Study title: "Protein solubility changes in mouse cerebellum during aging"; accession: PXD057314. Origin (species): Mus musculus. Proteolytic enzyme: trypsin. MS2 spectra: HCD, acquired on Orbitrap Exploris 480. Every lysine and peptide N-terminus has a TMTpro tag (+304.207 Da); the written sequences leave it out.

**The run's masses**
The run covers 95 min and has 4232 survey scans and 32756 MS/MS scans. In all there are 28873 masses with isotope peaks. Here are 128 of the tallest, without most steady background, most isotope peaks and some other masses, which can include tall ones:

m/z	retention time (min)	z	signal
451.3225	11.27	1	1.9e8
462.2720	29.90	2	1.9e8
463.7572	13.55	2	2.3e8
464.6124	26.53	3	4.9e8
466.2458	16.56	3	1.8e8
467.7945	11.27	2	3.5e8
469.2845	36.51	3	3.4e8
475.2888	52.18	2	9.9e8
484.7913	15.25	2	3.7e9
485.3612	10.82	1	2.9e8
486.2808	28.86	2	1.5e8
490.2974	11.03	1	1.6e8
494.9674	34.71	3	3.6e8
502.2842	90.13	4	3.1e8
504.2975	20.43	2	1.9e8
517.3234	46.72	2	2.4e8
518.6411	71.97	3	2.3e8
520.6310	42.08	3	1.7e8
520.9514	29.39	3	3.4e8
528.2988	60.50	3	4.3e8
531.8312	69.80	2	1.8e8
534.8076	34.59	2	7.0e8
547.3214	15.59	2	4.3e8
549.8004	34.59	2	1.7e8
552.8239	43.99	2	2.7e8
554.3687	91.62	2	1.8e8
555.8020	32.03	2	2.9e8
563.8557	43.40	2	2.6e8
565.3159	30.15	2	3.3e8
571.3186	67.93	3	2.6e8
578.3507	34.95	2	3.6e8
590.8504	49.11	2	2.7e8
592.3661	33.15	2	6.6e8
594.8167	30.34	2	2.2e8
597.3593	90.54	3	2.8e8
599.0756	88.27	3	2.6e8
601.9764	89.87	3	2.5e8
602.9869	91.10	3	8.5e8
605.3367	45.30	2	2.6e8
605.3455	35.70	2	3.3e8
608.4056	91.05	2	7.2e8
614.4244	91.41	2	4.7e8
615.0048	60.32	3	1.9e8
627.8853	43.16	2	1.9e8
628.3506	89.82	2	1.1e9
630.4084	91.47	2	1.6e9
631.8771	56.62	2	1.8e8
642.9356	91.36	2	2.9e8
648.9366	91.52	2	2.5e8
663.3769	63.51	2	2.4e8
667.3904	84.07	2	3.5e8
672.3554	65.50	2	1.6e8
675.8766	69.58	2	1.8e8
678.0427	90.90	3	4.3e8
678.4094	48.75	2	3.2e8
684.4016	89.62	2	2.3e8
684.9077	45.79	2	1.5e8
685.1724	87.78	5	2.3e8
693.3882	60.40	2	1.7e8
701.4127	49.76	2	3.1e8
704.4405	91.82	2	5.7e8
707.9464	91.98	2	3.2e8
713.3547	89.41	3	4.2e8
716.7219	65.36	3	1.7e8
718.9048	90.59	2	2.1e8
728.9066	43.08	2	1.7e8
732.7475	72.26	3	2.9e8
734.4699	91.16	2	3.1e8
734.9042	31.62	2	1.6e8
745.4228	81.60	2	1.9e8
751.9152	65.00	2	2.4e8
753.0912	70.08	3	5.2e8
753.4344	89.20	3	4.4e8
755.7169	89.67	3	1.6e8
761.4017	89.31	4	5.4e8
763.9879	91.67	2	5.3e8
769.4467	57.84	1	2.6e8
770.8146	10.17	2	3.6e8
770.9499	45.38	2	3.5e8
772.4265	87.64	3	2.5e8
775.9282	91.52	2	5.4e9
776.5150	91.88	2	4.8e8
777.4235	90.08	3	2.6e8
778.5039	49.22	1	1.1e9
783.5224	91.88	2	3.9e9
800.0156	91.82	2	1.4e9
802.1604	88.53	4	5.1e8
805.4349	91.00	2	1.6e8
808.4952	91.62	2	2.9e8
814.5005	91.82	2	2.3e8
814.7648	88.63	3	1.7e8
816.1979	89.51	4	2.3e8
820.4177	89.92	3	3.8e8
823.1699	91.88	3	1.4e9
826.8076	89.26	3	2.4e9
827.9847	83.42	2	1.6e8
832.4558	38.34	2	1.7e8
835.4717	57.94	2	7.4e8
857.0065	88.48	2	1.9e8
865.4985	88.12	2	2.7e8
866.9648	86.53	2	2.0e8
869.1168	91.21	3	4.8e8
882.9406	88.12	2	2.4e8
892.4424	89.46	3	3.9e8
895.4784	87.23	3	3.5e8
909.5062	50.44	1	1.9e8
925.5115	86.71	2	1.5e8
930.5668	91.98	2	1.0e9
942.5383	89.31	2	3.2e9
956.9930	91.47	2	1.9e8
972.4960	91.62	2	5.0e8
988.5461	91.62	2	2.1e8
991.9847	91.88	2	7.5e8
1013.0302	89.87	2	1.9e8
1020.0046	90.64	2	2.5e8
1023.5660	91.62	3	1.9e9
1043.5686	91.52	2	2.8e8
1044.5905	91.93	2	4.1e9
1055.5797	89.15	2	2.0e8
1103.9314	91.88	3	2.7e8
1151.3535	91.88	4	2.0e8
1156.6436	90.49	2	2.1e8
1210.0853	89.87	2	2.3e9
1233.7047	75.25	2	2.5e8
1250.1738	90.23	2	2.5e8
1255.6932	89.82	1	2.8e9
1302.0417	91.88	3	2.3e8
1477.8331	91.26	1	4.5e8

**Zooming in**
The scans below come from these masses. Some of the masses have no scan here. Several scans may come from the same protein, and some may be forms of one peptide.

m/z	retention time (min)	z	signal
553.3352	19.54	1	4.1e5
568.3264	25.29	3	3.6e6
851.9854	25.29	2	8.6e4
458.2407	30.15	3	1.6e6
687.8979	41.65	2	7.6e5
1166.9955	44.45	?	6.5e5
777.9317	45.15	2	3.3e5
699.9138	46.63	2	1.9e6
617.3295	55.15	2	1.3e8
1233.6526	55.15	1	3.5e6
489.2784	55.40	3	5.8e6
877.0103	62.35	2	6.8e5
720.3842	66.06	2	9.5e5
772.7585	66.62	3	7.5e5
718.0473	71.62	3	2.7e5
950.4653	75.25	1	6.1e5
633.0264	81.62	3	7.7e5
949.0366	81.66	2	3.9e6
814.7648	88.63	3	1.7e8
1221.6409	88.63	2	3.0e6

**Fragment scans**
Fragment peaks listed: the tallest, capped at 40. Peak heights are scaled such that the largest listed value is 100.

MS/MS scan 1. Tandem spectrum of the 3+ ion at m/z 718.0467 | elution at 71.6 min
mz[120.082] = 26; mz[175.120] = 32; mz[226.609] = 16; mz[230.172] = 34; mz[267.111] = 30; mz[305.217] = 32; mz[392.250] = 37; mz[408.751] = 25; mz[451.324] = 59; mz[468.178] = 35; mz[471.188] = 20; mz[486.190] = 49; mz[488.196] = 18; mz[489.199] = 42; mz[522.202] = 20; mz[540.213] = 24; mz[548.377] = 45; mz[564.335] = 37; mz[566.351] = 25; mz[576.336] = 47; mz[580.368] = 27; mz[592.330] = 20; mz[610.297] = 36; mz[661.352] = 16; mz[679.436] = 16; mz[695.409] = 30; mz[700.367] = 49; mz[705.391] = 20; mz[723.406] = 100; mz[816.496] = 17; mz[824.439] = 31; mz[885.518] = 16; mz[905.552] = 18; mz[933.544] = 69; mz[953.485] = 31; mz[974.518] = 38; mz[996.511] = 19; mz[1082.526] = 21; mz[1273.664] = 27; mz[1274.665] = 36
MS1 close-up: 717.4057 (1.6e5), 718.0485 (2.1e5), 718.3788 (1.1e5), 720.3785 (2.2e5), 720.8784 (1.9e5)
Matched peaks:
451.324 y1 +K
580.368 y2 +E
824.439 y4 +DE
953.485 y5 +E
1082.526 y6 +E
610.297 y7^2 +H
392.250 b1 +S
576.336 b3 +PS
723.406 b4 +F
933.544 b6 +PI
705.391 b4-H2O
695.409 a4
905.552 a6
120.082 imm. F
305.217 tag ion
Matches:
* SPSFPIHEEDEEK - very strong

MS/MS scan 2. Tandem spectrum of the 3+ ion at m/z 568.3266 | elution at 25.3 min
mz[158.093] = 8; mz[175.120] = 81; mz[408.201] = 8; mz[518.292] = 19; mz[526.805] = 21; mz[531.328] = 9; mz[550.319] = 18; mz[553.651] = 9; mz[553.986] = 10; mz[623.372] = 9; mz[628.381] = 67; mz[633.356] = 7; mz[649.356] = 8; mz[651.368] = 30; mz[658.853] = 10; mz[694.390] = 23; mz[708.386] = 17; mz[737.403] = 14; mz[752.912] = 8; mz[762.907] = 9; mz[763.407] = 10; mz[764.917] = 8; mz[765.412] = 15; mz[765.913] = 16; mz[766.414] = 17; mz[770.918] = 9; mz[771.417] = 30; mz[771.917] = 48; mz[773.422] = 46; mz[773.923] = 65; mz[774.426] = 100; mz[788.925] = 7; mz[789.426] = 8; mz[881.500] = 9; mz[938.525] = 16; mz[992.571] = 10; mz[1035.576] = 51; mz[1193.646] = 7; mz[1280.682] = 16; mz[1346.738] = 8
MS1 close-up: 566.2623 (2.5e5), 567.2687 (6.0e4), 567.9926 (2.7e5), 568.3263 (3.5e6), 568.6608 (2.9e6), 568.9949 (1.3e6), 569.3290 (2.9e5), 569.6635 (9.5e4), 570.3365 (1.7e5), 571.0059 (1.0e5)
Matched peaks:
175.120 y1 +R
531.328 y5
628.381 y6 +P
526.805 y10^2
649.356 y13^2 +SGT
550.319 b3 +TSG
651.368 b4 +T
658.853 b11^2
708.386 b12^2 +V
158.093 y1-NH3
881.500 y8-NH3
938.525 y9-NH3
1035.576 y10-NH3
518.292 y10-NH3^2
1193.646 y12-NH3
1280.682 y13-NH3
633.356 b4-H2O
623.372 a4
Matches:
* TSGTPGNRPGSVIR - very strong

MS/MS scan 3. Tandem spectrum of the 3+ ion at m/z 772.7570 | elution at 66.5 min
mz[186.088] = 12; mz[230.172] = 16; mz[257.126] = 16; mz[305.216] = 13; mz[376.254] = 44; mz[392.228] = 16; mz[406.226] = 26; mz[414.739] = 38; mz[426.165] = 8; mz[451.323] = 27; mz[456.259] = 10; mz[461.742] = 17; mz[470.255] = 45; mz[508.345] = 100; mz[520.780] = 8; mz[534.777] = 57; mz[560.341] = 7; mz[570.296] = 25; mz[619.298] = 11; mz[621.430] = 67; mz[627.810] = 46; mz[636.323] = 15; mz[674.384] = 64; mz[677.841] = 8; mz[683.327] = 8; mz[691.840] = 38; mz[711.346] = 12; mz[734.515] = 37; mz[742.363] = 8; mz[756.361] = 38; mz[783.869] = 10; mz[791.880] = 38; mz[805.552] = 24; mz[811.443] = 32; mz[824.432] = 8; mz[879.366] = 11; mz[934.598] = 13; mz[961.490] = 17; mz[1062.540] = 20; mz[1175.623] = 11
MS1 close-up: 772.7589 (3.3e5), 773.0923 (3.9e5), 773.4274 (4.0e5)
Matched peaks:
451.323 y1 +K
508.345 y2 +G
621.430 y3 +L
734.515 y4 +L
805.552 y5 +A
934.598 y6 +E
376.254 b1 +A
560.341 b3 +PS
674.384 b4 +N
811.443 b5 +H
406.226 b5^2
470.255 b6^2 +Q
534.777 b7^2 +E
570.296 b8^2 +A
627.810 b9^2 +D
691.840 b10^2 +Q
756.361 b11^2 +E
791.880 b12^2 +A
461.742 b6-NH3^2
619.298 b9-NH3^2
683.327 b10-NH3^2
305.216 tag ion
Matches:
* APSNHQEADQEALLGK - very strong

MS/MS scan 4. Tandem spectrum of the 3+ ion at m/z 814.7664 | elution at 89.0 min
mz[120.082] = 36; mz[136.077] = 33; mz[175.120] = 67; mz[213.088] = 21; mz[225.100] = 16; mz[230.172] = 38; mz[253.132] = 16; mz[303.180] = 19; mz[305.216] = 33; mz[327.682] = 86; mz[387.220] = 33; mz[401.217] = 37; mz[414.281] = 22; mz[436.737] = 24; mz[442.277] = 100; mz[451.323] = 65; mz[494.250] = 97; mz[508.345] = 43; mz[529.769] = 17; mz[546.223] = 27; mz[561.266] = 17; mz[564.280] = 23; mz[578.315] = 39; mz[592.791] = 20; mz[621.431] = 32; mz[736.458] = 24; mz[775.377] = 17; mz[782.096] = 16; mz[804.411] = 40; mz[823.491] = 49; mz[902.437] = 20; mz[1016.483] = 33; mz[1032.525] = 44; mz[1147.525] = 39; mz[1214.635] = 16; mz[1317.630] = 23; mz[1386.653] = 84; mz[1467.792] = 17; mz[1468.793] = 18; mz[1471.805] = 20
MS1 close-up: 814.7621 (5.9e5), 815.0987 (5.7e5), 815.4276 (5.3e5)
Matched peaks:
451.323 y1 +K
508.345 y2 +G
621.431 y3 +L
736.458 y4 +D
823.491 y5 +S
578.315 b3 +GES
804.411 b5 +PE
1032.525 b7 +LD
1214.635 b9-H2O
902.437 b14-H2O^2
136.077 imm. Y
305.216 tag ion
Matches:
* GESPELDLSYSHSDLGK - very strong

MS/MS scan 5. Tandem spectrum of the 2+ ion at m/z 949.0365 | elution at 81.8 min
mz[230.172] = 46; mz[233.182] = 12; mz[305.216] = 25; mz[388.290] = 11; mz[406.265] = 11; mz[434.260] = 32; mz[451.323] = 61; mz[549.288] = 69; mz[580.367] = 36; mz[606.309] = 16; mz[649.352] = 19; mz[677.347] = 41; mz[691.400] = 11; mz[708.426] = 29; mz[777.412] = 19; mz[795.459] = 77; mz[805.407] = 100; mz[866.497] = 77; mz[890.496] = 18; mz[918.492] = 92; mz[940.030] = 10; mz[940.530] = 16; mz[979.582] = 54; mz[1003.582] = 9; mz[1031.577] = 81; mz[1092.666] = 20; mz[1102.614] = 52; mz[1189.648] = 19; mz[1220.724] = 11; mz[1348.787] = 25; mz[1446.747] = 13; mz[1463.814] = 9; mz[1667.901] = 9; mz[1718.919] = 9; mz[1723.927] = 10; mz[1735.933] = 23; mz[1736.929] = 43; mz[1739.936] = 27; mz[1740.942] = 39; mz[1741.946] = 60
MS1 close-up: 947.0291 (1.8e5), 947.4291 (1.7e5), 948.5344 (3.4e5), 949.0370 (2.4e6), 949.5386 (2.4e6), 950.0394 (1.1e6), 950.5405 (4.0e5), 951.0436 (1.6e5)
Matched peaks:
451.323 y1 +K
580.367 y2 +E
708.426 y3 +Q
795.459 y4 +S
866.497 y5 +A
979.582 y6 +L
1092.666 y7 +L
1220.724 y8 +Q
1348.787 y10 +GA
1463.814 y11 +D
434.260 b1 +E
549.288 b2 +D
606.309 b3 +G
677.347 b4 +A
805.407 b5 +Q
918.492 b6 +L
1031.577 b7 +L
1102.614 b8 +A
1189.648 b9 +S
1446.747 b11 +QE
691.400 y3-NH3
406.265 a1
649.352 a4
777.412 a5
890.496 a6
1003.582 a7
940.030 precursor-H2O^2
940.530 precursor-NH3^2
305.216 tag ion
Matches:
* EDGAQLLASQEK - very strong

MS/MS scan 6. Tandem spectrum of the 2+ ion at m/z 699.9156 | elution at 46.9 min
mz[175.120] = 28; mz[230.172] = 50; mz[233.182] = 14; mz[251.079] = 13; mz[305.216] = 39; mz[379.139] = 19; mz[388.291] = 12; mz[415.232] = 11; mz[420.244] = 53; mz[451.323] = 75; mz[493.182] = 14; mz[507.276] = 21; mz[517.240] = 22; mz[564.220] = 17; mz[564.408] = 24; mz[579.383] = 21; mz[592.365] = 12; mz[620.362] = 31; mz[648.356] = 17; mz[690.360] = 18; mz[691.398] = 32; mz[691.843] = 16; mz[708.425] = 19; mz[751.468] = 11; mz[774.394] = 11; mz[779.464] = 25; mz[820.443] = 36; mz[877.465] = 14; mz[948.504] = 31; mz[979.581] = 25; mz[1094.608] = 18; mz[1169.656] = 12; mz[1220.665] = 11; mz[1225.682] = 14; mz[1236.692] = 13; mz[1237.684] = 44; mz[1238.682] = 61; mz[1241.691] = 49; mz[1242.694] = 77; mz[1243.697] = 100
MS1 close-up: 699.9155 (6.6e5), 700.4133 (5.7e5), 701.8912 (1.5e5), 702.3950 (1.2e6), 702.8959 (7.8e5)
Matched peaks:
451.323 y1 +K
751.468 y4 +TQA
979.581 y6 +ID
420.244 b1 +D
648.356 b3 +ID
877.465 b5 +TQ
948.504 b6 +A
620.362 a3
691.398 precursor-NH3^2
305.216 tag ion
Matches:
* DIDTQAK - strong

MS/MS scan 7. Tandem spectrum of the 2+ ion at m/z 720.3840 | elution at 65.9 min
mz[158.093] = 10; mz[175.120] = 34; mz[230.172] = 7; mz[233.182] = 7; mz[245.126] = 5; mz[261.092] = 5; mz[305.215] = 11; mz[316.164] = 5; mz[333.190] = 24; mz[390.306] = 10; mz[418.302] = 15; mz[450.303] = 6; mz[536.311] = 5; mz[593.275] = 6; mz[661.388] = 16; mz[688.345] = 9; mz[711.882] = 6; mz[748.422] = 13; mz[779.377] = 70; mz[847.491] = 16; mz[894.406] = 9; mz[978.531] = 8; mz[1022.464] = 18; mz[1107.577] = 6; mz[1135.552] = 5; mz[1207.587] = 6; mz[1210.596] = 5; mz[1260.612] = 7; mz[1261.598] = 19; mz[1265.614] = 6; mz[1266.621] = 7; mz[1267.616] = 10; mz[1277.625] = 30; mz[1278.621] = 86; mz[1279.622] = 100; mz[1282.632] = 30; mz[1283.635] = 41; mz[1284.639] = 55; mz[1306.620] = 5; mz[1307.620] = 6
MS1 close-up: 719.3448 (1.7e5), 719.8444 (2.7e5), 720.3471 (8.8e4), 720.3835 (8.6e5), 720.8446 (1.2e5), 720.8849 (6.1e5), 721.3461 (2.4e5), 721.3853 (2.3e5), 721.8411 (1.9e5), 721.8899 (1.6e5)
Matched peaks:
175.120 y1 +R
333.190 y3 +AS
593.275 y5 +ME
779.377 y7 +SV
894.406 y8 +D
1022.464 y9 +Q
418.302 b1 +L
661.388 b3 +QD
748.422 b4 +S
847.491 b5 +V
978.531 b6 +M
1107.577 b7 +E
158.093 y1-NH3
245.126 y2-NH3
316.164 y3-NH3
390.306 a1
305.215 tag ion
Matches:
* LQDSVMEASR - very strong

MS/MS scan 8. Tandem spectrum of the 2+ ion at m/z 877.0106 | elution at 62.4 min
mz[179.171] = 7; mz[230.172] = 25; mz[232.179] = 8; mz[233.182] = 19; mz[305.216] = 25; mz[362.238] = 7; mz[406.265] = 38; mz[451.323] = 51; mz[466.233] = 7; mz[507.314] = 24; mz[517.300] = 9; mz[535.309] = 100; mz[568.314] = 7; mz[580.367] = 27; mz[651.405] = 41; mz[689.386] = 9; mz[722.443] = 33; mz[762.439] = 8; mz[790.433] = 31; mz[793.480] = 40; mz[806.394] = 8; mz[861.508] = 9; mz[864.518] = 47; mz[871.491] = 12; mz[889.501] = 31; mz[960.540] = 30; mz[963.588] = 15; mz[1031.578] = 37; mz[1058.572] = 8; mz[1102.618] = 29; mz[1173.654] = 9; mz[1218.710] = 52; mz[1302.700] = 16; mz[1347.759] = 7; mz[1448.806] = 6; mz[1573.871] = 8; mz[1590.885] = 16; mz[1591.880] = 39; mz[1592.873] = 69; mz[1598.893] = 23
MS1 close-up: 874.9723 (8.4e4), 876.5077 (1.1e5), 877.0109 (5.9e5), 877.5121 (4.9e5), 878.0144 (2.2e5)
Matched peaks:
451.323 y1 +K
580.367 y2 +E
651.405 y3 +A
722.443 y4 +A
793.480 y5 +A
864.518 y6 +A
963.588 y7 +V
1218.710 y10 +PGT
1347.759 y11 +E
406.265 b1 +T
535.309 b2 +E
689.386 b4 +PG
790.433 b5 +T
889.501 b6 +V
960.540 b7 +A
1031.578 b8 +A
1102.618 b9 +A
1173.654 b10 +A
1302.700 b11 +E
517.300 b2-H2O
871.491 b6-H2O
507.314 a2
762.439 a5
861.508 a6
305.216 tag ion
Matches:
* TEPGTVAAAAEK - very strong

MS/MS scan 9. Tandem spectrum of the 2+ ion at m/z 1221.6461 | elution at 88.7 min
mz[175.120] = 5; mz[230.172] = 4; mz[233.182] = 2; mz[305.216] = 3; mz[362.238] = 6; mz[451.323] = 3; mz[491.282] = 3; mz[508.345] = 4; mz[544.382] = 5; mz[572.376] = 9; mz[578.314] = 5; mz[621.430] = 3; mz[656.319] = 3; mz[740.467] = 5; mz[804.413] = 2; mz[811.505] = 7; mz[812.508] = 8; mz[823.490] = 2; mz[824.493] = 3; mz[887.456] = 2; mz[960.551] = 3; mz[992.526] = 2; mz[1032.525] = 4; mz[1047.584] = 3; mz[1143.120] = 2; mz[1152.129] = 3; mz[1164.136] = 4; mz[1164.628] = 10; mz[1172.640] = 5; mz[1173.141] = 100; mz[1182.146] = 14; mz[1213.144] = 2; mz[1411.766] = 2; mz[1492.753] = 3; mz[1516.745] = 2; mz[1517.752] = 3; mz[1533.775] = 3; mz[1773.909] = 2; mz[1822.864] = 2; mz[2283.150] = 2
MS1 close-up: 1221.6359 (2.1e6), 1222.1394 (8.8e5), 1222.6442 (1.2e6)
Same neutral mass as scan 4, at another charge and at about the same time. The peaks in common include that scan's b3, b5, b7, y1, y2, y3 and y5.
Matched peaks:
451.323 y1 +K
508.345 y2 +G
621.430 y3 +L
823.490 y5 +SD
960.551 y6 +H
1047.584 y7 +S
362.238 b1 +G
491.282 b2 +E
578.314 b3 +S
804.413 b5 +PE
1032.525 b7 +LD
305.216 tag ion
Matches:
* GESPELDLSYSHSDLGK - very strong

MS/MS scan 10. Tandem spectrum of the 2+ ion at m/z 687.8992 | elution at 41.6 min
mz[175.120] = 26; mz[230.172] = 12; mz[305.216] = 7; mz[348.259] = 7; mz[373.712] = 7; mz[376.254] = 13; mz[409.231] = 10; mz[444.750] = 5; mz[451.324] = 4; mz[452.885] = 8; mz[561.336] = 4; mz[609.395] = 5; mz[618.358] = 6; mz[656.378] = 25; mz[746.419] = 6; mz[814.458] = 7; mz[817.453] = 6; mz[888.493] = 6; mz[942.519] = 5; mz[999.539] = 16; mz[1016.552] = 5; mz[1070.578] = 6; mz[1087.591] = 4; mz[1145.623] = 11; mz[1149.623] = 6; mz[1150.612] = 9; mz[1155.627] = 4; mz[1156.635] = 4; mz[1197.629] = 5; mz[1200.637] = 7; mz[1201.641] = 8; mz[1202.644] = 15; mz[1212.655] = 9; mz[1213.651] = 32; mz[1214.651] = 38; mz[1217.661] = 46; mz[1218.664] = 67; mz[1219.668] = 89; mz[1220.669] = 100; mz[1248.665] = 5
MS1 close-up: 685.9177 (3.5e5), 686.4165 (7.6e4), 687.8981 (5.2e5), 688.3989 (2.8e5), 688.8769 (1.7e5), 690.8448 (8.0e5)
Matched peaks:
175.120 y1 +R
814.458 y10
942.519 y12 +GA
999.539 y13 +G
376.254 b1 +A
561.336 b4 +GGA
618.358 b5 +G
746.419 b7 +AG
817.453 b8 +A
888.493 b9 +A
1016.552 b11 +AG
1087.591 b12 +A
348.259 a1
305.216 tag ion
Matches:
* AGGAGAGAAAGALR - very strong

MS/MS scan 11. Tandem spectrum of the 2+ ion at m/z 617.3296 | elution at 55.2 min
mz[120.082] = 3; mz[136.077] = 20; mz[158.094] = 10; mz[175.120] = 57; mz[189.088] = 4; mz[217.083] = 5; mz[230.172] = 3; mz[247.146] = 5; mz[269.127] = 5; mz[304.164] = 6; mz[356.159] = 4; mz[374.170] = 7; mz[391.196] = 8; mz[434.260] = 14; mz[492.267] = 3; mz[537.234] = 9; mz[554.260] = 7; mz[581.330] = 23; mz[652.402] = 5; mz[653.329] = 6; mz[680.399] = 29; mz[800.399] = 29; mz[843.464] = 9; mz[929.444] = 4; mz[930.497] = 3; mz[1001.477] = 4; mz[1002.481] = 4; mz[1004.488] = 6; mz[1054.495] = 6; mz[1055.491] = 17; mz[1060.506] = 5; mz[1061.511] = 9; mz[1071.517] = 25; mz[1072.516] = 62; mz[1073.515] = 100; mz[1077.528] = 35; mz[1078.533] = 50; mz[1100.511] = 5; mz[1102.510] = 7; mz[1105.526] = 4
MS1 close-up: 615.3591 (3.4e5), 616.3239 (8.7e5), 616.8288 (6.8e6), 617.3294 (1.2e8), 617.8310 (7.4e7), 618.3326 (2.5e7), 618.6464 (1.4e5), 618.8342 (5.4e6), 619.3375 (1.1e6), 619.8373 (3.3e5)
Matched peaks:
175.120 y1 +R
304.164 y2 +E
391.196 y3 +S
554.260 y4 +Y
653.329 y5 +V
800.399 y6 +F
434.260 b1 +E
581.330 b2 +F
680.399 b3 +V
843.464 b4 +Y
930.497 b5 +S
158.094 y1-NH3
374.170 y3-NH3
537.234 y4-NH3
652.402 a3
120.082 imm. F
136.077 imm. Y
Matches:
* EFVYSER - very strong

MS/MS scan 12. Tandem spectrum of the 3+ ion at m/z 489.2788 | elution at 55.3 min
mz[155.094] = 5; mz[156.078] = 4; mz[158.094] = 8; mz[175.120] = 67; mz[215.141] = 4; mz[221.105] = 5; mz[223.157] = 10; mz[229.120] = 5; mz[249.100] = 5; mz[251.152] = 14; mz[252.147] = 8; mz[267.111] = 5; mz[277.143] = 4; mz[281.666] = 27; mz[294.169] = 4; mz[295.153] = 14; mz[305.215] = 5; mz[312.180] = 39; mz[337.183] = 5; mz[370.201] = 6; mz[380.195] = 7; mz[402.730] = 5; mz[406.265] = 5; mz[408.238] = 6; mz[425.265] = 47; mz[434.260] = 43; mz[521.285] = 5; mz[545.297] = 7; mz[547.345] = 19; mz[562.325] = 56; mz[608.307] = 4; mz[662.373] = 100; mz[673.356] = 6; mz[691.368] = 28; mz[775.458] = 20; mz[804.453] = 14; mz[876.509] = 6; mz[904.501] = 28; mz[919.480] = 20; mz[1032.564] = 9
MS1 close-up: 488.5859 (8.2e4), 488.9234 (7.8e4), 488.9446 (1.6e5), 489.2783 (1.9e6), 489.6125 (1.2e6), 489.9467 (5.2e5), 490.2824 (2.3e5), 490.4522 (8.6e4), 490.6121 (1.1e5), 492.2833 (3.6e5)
Matched peaks:
175.120 y1 +R
312.180 y2 +H
425.265 y3 +L
562.325 y4 +H
281.666 y4^2
691.368 y5 +E
804.453 y6 +L
402.730 y6^2
919.480 y7 +D
1032.564 y8 +I
434.260 b1 +E
547.345 b2 +I
662.373 b3 +D
775.458 b4 +L
904.501 b5 +E
521.285 b6^2 +H
158.094 y1-NH3
294.169 y2-H2O
295.153 y2-NH3
408.238 y3-NH3
545.297 y4-NH3
673.356 y5-H2O
337.183 y5-H2O^2
406.265 a1
876.509 a5
223.157 int HL-CO
229.120 int ID
249.100 int EH-H2O
251.152 int HL
267.111 int EH
380.195 int LEH
305.215 tag ion
Matches:
* EIDLEHLHR - very strong

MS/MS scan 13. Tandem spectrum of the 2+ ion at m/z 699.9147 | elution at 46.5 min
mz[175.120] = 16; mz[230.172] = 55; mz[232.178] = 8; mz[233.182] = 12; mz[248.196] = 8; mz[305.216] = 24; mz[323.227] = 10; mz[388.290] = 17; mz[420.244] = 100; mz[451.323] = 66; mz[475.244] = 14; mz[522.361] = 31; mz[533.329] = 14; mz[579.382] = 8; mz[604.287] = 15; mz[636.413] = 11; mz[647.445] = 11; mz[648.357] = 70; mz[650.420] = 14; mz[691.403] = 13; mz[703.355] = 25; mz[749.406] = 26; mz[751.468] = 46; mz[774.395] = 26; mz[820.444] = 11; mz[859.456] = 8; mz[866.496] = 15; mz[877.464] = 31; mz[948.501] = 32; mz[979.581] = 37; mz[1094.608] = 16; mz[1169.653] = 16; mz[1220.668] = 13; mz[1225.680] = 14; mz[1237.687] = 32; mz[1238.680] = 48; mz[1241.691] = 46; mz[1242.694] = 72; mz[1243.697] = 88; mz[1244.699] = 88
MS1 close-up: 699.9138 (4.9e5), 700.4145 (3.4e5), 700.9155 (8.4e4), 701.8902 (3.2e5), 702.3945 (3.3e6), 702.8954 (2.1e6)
Same precursor as scan 6 and at about the same time. Recurring here: that scan's b1, b3, b5, b6, y1, y4 and y6.
Matched peaks:
451.323 y1 +K
522.361 y2 +A
650.420 y3 +Q
751.468 y4 +T
866.496 y5 +D
979.581 y6 +I
420.244 b1 +D
533.329 b2 +I
648.357 b3 +D
749.406 b4 +T
877.464 b5 +Q
948.501 b6 +A
859.456 b5-H2O
691.403 precursor-NH3^2
305.216 tag ion
Matches:
* DIDTQAK - very strong

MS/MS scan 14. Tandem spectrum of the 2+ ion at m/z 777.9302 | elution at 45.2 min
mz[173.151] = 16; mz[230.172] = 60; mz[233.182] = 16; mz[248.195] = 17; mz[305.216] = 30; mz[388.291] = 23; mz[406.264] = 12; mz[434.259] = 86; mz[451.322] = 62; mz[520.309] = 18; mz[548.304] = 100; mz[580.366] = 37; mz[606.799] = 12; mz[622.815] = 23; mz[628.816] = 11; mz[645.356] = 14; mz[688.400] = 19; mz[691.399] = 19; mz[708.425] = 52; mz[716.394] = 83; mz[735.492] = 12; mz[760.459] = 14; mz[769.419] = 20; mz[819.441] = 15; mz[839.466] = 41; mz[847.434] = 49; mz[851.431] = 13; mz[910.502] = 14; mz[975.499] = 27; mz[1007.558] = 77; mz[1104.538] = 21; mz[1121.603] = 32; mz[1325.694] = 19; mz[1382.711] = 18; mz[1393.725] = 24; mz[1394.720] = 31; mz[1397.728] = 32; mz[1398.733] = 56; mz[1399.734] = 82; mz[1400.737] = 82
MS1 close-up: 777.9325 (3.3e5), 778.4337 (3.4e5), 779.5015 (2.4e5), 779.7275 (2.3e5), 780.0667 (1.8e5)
Matched peaks:
451.322 y1 +K
580.366 y2 +E
708.425 y3 +Q
839.466 y4 +M
910.502 y5 +A
1007.558 y6 +P
1121.603 y7 +N
434.259 b1 +E
548.304 b2 +N
645.356 b3 +P
716.394 b4 +A
847.434 b5 +M
975.499 b6 +Q
1104.538 b7 +E
691.399 y3-NH3
406.264 a1
520.309 a2
688.400 a4
819.441 a5
769.419 precursor-NH3^2
305.216 tag ion
Matches:
* ENPAMQEK - very strong

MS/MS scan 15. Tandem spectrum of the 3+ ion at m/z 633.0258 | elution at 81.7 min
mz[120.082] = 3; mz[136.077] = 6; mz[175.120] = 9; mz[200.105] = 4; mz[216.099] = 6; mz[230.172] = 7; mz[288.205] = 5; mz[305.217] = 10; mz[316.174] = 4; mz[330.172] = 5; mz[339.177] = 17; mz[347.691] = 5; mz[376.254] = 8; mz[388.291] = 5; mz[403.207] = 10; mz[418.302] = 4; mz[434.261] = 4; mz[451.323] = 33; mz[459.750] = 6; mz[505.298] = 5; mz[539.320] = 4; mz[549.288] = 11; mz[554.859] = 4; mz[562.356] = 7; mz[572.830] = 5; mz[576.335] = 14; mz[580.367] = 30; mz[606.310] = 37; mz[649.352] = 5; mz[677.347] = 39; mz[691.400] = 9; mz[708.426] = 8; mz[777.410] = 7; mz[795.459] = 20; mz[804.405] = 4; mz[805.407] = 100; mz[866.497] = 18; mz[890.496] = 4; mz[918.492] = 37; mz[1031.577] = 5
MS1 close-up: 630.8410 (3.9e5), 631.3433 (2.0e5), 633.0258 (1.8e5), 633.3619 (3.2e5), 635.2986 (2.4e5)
The same neutral mass as scan 5, in a different charge state and at about the same time. Recurring here: that scan's b5, b6, b7, y1, y2, y3, y4 and y5.
Matched peaks:
451.323 y1 +K
580.367 y2 +E
708.426 y3 +Q
795.459 y4 +S
866.497 y5 +A
434.261 b1 +E
549.288 b2 +D
606.310 b3 +G
677.347 b4 +A
805.407 b5 +Q
918.492 b6 +L
1031.577 b7 +L
562.356 y2-H2O
691.400 y3-NH3
649.352 a4
777.410 a5
890.496 a6
200.105 int AQ
216.099 int SQ
305.217 tag ion
Matches:
* EDGAQLLASQEK - very strong

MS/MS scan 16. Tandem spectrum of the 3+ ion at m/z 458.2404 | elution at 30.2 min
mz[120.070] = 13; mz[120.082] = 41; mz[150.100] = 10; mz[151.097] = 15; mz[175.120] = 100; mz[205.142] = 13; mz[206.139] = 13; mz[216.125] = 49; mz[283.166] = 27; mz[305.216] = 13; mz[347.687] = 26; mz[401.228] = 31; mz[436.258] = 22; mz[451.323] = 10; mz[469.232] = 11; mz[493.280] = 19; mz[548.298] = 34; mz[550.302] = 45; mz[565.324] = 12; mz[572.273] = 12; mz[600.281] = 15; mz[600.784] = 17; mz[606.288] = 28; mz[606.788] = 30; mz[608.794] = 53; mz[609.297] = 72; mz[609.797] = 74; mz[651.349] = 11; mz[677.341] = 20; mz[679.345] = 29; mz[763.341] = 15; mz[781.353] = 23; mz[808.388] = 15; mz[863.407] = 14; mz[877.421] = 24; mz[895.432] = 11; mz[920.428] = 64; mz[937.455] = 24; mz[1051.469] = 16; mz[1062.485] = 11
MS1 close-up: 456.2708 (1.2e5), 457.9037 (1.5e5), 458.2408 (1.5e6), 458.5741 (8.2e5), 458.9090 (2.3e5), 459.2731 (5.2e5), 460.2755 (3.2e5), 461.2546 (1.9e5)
Matched peaks:
175.120 y1 +R
565.324 y4 +FSR
283.166 y4^2
347.687 y5^2 +E
937.455 y8 +GGE
469.232 y8^2
436.258 b1 +M
493.280 b2 +G
550.302 b3 +G
679.345 b4 +E
808.388 b5 +E
401.228 y3-NH3
548.298 y4-NH3
677.341 y5-NH3
863.407 y7-NH3
920.428 y8-NH3
651.349 a4
120.082 imm. F
305.216 tag ion
Matches:
* MGGEEFSRR - very strong

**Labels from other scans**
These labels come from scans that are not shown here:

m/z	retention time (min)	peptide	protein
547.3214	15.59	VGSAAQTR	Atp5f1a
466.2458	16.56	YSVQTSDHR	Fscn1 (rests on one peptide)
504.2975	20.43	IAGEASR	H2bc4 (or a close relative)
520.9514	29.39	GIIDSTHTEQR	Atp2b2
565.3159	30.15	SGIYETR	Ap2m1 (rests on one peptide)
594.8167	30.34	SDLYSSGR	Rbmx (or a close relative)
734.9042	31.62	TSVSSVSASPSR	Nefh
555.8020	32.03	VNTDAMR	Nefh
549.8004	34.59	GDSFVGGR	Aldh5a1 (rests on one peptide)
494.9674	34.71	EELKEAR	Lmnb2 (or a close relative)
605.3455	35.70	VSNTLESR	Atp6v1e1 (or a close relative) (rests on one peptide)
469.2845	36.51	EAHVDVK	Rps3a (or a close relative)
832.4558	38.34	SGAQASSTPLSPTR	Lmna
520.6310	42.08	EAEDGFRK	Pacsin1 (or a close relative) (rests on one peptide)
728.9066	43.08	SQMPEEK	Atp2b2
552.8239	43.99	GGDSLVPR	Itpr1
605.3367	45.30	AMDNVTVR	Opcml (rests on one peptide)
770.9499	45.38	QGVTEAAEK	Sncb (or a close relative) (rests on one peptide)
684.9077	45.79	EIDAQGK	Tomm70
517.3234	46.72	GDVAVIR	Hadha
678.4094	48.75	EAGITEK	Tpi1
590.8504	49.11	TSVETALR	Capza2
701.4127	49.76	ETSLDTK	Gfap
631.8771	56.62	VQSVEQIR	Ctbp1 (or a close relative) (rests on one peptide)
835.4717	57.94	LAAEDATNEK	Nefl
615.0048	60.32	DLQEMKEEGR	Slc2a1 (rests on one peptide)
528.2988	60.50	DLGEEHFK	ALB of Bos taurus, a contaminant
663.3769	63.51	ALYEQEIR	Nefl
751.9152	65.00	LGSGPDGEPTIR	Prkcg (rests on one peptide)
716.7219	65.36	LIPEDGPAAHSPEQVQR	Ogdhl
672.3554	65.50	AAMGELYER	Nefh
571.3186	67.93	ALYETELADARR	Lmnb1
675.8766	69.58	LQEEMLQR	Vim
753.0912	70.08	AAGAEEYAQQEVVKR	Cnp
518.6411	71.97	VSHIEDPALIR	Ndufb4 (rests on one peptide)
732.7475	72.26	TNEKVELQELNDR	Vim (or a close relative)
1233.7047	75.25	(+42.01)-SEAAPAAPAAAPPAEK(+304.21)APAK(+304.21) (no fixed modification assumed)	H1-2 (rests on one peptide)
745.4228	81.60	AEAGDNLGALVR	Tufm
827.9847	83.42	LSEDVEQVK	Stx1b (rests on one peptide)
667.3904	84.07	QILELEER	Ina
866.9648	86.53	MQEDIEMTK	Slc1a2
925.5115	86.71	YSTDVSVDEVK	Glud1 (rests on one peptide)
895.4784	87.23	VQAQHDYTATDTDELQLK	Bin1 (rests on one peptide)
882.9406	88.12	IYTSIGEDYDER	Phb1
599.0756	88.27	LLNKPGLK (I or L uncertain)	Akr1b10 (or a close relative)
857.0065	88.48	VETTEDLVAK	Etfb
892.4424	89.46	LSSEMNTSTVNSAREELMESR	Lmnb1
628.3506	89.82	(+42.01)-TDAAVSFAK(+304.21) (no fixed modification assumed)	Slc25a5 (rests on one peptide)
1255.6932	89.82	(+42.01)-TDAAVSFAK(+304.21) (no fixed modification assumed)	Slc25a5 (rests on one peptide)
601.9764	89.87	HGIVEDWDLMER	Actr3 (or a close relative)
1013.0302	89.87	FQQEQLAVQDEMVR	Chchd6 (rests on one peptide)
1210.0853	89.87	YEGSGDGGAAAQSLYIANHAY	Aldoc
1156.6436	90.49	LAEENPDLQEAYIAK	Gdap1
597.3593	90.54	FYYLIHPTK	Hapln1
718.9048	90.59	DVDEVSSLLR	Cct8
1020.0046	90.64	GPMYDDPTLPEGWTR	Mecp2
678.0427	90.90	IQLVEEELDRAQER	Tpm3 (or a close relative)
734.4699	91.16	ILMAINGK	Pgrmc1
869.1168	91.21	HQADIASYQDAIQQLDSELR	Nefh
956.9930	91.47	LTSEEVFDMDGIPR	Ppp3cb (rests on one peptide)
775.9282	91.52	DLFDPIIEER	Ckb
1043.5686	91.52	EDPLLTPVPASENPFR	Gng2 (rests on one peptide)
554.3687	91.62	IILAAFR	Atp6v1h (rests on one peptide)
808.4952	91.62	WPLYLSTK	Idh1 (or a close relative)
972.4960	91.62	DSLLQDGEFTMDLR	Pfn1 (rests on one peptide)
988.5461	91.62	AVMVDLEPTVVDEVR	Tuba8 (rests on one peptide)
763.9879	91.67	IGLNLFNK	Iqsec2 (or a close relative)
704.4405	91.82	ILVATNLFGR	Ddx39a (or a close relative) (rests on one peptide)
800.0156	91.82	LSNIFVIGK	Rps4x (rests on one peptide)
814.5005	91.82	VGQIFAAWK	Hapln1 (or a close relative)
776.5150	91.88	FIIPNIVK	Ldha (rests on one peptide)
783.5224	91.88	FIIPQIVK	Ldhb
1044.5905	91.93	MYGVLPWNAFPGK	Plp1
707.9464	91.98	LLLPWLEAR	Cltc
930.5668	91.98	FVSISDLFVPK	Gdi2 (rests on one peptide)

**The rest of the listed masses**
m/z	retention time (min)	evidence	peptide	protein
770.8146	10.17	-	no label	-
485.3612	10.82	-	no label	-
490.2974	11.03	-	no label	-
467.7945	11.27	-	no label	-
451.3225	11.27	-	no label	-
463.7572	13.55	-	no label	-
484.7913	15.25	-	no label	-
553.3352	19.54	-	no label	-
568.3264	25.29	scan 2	TSGTPGNRPGSVIR	Spag9
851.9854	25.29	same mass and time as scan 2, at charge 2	TSGTPGNRPGSVIR	Spag9
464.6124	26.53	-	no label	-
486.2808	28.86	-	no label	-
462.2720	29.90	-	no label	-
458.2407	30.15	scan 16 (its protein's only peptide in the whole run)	MGGEEFSRR	Atl1 (rests on one peptide)
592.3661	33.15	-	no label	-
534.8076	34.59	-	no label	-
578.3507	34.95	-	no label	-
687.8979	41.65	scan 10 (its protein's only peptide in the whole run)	AGGAGAGAAAGALR	Ryr1 (rests on one peptide)
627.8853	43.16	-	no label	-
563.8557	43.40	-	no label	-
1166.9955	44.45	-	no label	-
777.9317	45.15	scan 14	ENPAMQEK	Spag9
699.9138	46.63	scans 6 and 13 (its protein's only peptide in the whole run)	DIDTQAK	Mysm1 (rests on one peptide)
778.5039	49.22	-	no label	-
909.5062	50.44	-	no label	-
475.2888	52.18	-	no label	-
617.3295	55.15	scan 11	EFVYSER	Mag
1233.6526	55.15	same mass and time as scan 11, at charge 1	EFVYSER	Mag
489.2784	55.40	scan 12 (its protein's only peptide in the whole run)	EIDLEHLHR	Grid2 (rests on one peptide)
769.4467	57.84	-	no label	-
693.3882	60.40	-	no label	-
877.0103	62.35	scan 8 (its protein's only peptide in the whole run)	TEPGTVAAAAEK	Tspyl1 (rests on one peptide)
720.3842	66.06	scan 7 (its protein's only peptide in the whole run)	LQDSVMEASR	Rad21 (rests on one peptide)
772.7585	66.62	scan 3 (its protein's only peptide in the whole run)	APSNHQEADQEALLGK	Slc29a3 (rests on one peptide)
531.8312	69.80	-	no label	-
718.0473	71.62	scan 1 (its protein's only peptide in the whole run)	SPSFPIHEEDEEK	Mgrn1 (rests on one peptide)
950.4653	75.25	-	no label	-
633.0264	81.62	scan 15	EDGAQLLASQEK	Mrps30
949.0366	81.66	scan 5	EDGAQLLASQEK	Mrps30
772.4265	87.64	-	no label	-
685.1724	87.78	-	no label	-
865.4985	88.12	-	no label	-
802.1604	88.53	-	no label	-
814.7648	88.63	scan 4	GESPELDLSYSHSDLGK	Mag
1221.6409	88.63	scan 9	GESPELDLSYSHSDLGK	Mag
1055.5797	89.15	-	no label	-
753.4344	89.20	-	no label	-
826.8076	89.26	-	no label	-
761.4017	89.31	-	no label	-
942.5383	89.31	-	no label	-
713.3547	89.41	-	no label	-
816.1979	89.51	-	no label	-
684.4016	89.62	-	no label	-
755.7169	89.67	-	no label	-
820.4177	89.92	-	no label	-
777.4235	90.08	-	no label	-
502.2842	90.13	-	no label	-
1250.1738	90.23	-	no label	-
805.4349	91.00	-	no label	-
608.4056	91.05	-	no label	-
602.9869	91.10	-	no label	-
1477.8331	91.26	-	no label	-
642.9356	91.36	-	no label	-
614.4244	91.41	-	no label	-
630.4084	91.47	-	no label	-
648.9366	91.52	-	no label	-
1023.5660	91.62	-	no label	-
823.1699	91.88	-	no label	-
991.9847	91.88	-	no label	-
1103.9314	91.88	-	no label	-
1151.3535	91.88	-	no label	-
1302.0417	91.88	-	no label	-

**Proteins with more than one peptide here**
- Scans 2 and 14: 2 peptides of C-Jun-amino-terminal kinase-interacting protein 4 (Spag9, Q58A65). These scans cover residues 540-547 and 1178-1191 of its 1321 residues.
- Scans 4, 9 and 11: 2 peptides of Myelin-associated glycoprotein (Mag, P20917). These scans cover residues 459-465 and 589-605 of its 627 residues.